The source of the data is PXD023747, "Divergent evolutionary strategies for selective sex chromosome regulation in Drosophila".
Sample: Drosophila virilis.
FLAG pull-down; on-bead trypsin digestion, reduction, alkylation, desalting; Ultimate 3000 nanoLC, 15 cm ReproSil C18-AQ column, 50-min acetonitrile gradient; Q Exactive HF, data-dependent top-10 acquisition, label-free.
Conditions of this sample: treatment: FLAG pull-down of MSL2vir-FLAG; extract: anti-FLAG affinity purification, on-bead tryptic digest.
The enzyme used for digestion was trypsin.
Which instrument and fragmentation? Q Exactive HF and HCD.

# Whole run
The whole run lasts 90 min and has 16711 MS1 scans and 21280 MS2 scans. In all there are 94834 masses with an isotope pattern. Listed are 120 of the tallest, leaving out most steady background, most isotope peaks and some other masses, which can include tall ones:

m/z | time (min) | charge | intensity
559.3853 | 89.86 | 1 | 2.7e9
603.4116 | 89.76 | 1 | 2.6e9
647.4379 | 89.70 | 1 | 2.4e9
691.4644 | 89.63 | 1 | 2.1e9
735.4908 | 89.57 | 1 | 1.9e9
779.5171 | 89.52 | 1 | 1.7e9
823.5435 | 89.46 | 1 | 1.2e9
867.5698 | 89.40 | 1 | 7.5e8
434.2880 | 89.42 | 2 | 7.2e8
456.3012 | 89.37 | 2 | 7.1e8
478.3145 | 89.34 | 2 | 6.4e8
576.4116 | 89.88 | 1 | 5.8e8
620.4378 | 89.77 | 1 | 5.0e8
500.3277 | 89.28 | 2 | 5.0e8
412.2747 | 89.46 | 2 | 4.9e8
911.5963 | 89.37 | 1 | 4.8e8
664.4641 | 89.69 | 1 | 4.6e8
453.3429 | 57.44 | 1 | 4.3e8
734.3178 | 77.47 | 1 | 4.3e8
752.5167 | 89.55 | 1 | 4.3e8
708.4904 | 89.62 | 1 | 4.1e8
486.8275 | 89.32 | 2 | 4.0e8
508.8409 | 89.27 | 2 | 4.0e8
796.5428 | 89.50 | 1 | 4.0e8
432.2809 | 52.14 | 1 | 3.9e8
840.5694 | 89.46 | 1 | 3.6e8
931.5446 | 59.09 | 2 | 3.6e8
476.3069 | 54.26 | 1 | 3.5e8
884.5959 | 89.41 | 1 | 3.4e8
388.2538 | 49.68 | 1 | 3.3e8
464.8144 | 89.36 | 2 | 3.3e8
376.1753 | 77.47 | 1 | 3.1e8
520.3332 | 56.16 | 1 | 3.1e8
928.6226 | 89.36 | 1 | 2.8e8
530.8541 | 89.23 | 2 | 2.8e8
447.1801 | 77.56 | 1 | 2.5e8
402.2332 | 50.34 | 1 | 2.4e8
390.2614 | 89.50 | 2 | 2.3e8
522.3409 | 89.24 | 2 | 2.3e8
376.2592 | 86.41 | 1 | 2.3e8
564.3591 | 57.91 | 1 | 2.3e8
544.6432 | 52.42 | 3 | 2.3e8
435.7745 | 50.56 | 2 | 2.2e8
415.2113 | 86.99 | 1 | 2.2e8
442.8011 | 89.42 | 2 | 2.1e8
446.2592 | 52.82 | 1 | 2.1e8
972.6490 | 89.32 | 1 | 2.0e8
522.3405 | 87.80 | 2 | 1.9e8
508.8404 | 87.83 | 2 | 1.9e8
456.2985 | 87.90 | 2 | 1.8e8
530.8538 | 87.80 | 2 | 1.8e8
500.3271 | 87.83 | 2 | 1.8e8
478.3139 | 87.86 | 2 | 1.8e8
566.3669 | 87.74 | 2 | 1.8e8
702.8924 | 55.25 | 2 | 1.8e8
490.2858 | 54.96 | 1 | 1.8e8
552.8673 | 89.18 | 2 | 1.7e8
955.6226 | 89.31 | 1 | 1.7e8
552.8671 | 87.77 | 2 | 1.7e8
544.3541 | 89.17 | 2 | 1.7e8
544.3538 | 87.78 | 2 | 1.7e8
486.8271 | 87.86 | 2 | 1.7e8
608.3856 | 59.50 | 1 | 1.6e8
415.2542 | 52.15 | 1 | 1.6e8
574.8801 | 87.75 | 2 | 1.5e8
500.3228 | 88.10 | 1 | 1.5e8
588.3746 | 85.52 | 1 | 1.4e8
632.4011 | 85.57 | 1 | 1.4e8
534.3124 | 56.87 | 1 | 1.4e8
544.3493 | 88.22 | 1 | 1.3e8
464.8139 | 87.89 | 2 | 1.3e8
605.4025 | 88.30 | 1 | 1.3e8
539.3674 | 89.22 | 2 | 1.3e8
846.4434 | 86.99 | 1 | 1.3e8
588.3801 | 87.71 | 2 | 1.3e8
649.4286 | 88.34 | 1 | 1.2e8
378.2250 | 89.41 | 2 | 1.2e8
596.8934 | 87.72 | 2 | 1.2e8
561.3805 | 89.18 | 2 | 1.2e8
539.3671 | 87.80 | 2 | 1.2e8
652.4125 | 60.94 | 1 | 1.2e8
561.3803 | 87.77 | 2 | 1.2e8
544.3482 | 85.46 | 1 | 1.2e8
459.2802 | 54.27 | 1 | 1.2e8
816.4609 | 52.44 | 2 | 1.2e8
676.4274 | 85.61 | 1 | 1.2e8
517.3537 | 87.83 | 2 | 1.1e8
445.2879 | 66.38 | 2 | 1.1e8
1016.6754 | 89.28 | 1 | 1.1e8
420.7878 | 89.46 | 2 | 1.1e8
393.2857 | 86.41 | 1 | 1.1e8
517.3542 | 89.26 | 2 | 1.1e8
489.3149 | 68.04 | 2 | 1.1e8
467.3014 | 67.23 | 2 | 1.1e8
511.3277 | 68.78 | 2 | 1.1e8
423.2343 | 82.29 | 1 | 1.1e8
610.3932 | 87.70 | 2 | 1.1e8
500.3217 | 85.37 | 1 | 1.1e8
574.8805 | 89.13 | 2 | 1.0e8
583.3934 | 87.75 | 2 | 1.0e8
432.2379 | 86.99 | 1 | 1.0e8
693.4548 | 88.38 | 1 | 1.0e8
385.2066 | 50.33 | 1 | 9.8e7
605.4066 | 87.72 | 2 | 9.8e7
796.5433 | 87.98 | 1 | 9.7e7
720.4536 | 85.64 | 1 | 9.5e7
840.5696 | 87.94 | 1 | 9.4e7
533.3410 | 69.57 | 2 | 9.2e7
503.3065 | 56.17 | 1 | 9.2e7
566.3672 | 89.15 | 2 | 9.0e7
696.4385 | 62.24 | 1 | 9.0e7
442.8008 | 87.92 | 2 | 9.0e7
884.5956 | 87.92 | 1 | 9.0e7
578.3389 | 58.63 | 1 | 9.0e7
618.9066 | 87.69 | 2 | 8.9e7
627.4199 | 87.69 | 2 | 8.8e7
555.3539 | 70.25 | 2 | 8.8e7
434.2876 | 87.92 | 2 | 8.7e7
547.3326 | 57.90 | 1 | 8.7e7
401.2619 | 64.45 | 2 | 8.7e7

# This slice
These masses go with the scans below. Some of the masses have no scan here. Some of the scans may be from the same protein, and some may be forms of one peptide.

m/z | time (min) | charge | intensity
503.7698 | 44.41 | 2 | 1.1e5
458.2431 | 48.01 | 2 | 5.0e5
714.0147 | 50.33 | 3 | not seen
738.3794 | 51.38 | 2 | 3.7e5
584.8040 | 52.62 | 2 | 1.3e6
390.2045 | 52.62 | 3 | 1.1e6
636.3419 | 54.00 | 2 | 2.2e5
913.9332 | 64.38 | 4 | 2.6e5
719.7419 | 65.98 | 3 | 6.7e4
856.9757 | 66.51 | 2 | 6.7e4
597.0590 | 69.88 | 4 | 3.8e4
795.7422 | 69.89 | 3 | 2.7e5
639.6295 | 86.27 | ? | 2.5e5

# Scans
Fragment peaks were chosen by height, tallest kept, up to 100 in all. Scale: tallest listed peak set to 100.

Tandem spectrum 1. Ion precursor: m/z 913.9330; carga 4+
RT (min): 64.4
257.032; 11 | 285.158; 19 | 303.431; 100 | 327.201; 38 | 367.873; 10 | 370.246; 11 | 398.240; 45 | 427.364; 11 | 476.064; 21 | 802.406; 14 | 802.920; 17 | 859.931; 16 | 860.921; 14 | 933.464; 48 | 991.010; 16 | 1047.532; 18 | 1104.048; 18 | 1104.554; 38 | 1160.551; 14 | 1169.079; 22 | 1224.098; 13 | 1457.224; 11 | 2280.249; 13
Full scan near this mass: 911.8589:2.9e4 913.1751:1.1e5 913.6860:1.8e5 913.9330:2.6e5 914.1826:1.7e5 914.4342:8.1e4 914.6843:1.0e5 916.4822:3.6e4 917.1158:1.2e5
Marked peaks:
802.41	y14 2+
859.93	y15 2+
933.46	y16 2+
1104.05	y19 2+
327.20	b4
398.24	b5
1224.10	y21-NH3 2+
370.25	a5
1104.55	y19 2+ isotope
First choice: AAALAIMDDDNSQENNLFDNIRAADTTEPMTKR at M+1 (tentative)

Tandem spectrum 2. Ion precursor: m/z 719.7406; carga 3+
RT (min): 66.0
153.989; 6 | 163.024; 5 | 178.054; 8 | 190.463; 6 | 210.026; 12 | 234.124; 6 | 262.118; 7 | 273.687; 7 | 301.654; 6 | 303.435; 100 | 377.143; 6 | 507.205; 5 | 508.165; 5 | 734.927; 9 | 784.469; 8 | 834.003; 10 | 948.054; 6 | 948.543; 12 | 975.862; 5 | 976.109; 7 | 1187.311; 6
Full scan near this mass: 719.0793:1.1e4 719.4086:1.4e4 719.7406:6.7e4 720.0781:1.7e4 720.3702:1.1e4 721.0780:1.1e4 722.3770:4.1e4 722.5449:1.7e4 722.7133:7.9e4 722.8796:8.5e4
Marked peaks:
734.93	y12 2+
784.47	y13 2+
834.00	y14 2+
948.05	y16 2+
262.12	b2
377.14	b3
234.12	a2
First choice: NFDIVVKSPELLEIVRER at M+1 (good)

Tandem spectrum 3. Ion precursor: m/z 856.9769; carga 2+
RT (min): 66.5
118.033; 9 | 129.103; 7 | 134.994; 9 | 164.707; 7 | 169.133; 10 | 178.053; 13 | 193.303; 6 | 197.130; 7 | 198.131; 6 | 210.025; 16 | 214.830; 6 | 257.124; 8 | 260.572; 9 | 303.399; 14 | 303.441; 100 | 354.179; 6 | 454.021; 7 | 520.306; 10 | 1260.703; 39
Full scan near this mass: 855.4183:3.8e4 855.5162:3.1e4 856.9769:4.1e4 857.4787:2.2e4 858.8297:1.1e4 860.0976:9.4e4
Marked peaks:
520.31	y4
1260.70	y11
257.12	b3
354.18	b4
129.10	y1-H2O
First choice: AANPVPLGTIMQPYLK (good)

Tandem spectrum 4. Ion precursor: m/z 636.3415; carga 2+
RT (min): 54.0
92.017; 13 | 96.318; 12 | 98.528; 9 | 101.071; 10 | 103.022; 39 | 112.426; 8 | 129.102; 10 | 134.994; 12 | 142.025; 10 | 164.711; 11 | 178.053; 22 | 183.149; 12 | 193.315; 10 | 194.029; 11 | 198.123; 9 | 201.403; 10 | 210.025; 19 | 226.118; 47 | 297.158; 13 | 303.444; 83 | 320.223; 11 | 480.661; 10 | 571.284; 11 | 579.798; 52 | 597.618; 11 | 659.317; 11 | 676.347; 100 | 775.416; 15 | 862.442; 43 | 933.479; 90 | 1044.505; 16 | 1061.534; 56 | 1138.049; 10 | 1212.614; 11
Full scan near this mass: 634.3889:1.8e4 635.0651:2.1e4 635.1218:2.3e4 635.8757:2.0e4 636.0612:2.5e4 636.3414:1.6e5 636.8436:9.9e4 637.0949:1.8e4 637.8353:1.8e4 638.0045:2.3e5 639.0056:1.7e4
Marked peaks:
676.35	y5
775.42	y6
862.44	y7
933.48	y8
1061.53	y9
579.80	y10 2+
659.32	y5-NH3
1044.51	y9-NH3
571.28	y10-NH3 2+
183.15	a2
198.12	int(PQ-CO)
226.12	int(PQ)
297.16	int(PQA)
101.07	imm Q
First choice: IPQASVPEFQR (firm)

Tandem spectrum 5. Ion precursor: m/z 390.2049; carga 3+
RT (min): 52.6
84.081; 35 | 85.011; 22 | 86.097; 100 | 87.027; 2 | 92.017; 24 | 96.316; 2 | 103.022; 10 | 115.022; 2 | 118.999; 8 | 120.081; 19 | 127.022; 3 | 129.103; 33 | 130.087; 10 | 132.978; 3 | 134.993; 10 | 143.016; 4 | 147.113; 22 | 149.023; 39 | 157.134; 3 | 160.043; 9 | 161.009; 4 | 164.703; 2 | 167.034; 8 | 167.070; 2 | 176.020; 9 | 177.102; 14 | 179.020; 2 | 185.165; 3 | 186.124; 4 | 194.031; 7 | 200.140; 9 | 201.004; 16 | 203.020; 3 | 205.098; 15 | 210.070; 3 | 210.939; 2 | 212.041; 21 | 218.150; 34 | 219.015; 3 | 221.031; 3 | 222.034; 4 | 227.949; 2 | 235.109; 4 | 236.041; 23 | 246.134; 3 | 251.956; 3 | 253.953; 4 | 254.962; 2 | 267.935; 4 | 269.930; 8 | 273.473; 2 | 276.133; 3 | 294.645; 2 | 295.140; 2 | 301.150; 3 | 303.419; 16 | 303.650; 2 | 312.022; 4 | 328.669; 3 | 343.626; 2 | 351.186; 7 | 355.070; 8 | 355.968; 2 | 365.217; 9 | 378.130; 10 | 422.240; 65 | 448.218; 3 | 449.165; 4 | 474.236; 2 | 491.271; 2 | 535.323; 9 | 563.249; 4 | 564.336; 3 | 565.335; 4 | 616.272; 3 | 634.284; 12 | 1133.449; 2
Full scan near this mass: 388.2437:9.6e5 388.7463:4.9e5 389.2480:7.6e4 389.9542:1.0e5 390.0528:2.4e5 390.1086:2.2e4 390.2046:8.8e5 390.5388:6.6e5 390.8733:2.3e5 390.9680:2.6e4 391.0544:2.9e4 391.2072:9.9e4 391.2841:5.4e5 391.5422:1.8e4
Marked peaks:
147.11	y1
218.15	y2
365.22	y3
422.24	y4
535.32	y5
186.12	b2
301.15	b3
448.22	b4
563.25	b5
634.28	b6
129.10	y1-H2O
130.09	y1-NH3
200.14	y2-H2O
616.27	b6-H2O
276.13	int(GFA)
378.13	int(DFD)
449.17	int(DFDA)
84.08	imm K-NH3
86.10	imm L/I
120.08	imm F
First choice: GKDFDAIGFAK (firm)

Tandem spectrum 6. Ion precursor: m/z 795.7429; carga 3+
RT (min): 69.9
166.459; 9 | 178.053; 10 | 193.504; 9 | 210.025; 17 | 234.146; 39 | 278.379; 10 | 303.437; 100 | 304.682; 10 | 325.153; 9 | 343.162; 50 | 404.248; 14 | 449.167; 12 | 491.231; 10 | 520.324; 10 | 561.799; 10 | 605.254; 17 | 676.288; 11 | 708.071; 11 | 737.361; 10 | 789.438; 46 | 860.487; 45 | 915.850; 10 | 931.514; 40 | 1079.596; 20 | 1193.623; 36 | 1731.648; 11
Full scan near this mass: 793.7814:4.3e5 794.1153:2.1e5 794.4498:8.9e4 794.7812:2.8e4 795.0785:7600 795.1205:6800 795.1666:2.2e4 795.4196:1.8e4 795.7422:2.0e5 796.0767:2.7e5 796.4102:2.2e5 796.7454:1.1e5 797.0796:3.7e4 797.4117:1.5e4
Marked peaks:
234.15	y2
404.25	y4
789.44	y9
860.49	y10
931.51	y11
1193.62	y13
343.16	b3
605.25	b5
676.29	b6
325.15	b3-H2O
449.17	int(DFDA)
First choice: (ac)-GKDFDAIGFAKDFAAGGISAAVSK (good)

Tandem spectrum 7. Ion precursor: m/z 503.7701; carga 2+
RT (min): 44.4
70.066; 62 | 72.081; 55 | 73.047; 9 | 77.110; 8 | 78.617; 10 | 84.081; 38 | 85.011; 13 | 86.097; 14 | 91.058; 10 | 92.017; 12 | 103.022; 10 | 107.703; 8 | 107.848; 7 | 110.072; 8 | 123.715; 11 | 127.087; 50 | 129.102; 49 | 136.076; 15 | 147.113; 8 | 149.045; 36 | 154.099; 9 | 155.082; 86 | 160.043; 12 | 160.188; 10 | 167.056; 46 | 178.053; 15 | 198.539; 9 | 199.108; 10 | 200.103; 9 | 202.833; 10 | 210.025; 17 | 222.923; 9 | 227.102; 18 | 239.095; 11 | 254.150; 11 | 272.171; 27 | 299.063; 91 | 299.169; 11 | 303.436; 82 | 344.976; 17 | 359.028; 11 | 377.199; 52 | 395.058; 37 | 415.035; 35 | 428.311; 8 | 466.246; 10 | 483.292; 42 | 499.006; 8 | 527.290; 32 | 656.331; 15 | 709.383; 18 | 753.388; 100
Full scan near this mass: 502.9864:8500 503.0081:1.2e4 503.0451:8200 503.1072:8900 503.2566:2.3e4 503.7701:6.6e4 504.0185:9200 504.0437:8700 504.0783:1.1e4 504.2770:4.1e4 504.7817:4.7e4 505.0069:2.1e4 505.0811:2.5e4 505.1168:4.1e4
Marked peaks:
272.17	y2
527.29	y5
656.33	y6
753.39	y7
377.20	y7 2+
155.08	b2
254.15	b3
466.25	y9-H2O 2+
127.09	a2
70.07	imm P
72.08	imm V
First choice: GPVPETGPPR (firm)

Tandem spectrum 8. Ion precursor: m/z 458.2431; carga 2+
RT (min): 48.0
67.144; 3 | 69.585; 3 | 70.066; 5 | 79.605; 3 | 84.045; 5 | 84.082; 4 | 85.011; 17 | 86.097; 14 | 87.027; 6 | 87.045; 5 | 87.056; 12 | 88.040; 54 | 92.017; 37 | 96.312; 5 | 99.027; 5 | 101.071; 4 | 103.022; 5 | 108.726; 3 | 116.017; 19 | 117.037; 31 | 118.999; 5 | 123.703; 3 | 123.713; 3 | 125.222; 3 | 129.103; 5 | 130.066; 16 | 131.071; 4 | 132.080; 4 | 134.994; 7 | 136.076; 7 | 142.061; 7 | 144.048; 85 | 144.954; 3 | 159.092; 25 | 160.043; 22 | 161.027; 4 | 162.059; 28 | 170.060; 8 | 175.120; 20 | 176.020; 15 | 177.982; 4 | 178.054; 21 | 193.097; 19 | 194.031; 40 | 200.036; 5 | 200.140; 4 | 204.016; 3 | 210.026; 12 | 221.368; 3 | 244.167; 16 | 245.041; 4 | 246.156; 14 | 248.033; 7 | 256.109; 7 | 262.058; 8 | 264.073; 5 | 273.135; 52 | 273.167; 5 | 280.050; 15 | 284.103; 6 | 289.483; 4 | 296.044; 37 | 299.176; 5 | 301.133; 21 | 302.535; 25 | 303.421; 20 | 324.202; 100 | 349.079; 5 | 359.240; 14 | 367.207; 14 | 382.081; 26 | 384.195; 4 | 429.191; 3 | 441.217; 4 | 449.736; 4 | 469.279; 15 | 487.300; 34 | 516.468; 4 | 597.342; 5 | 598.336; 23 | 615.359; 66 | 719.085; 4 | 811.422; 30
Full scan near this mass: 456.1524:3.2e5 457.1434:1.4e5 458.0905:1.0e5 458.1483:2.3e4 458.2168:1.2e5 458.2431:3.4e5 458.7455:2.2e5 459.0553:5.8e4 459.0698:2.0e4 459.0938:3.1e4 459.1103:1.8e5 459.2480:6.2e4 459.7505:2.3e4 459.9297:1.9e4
Marked peaks:
175.12	y1
246.16	y2
359.24	y3
487.30	y4
615.36	y5
301.13	b2
429.19	b3
598.34	y5-NH3
284.10	b2-NH3
87.06	a1
273.14	a2
449.74	p-NH3 2+
84.05	imm Q-NH3
86.10	imm L/I
101.07	imm Q
159.09	imm W
First choice: NWQQIAR (firm)

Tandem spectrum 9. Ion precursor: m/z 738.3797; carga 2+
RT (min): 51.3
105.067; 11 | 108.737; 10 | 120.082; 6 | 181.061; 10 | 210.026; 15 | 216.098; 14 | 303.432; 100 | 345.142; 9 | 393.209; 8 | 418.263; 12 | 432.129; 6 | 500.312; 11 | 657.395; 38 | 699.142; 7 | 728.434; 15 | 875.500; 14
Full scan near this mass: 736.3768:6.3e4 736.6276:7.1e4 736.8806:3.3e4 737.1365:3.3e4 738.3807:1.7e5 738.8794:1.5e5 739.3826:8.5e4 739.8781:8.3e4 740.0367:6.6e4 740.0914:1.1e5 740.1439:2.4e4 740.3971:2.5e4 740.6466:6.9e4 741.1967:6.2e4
Marked peaks:
418.26	y4
657.40	y7
728.43	y8
875.50	y9
216.10	b2
345.14	b3
120.08	imm F
First choice: SQEQQFAPAATIGK (good)

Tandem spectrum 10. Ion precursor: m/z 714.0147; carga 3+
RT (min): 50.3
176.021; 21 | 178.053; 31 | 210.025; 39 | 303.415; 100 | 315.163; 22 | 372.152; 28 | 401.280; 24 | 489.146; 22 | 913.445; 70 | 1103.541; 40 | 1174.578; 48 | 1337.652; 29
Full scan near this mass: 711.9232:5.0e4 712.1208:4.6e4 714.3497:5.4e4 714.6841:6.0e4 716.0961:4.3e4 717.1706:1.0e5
Marked peaks:
1103.54	y9
1174.58	y10
1337.65	y11
913.45	y17 2+
315.16	b3
First choice: NSISSGSAVYAGYEKEPQPR (tentative)

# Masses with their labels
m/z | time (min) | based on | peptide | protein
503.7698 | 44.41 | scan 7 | GPVPETGPPR | SANT domain-containing protein (A0A0Q9W733)
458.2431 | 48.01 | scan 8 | NWQQIAR | SHSP domain-containing protein (B4LGT2)
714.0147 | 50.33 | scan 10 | NSISSGSAVYAGYEKEPQPR (uncertain) | SANT domain-containing protein (A0A0Q9W733), if the peptide is right
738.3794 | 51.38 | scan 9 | SQEQQFAPAATIGK | SHSP domain-containing protein (B4LGT2)
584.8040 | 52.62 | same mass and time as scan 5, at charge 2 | GKDFDAIGFAK | ADP/ATP translocase (B4M9X6)
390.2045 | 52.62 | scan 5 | GKDFDAIGFAK | ADP/ATP translocase (B4M9X6)
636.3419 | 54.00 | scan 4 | IPQASVPEFQR | SANT domain-containing protein (A0A0Q9W733)
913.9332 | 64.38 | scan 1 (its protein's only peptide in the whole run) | AAALAIMDDDNSQENNLFDNIRAADTTEPMTKR at M+1 (uncertain) | Uncharacterized protein, isoform A (B4LKV8), if the peptide is right (rests on one peptide)
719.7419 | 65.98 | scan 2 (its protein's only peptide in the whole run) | NFDIVVKSPELLEIVRER at M+1 | Uncharacterized protein, isoform A (B4LKV8) (rests on one peptide)
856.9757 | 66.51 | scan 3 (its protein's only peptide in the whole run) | AANPVPLGTIMQPYLK | Kinesin-like protein (B4LBP7) (rests on one peptide)
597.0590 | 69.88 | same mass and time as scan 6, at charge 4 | (ac)-GKDFDAIGFAKDFAAGGISAAVSK | ADP/ATP translocase (B4M9X6)
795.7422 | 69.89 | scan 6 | (ac)-GKDFDAIGFAKDFAAGGISAAVSK | ADP/ATP translocase (B4M9X6)
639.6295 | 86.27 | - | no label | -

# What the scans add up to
- Scans 4 and 7: 2 peptides of SANT domain-containing protein (Dvir\GJ16605, A0A0Q9W733). These scans cover residues 134-144 and 2339-2348 of its 2899 residues. Scan 10 may belong here too.
- Scans 5 and 6: 2 peptides of ADP/ATP translocase (Dvir\GJ15782, B4M9X6). These scans cover residues 2-25 of its 299 residues.
- Scans 8 and 9: 2 peptides of SHSP domain-containing protein (Dvir\GJ11476, B4LGT2). These scans cover residues 41-61 of its 131 residues.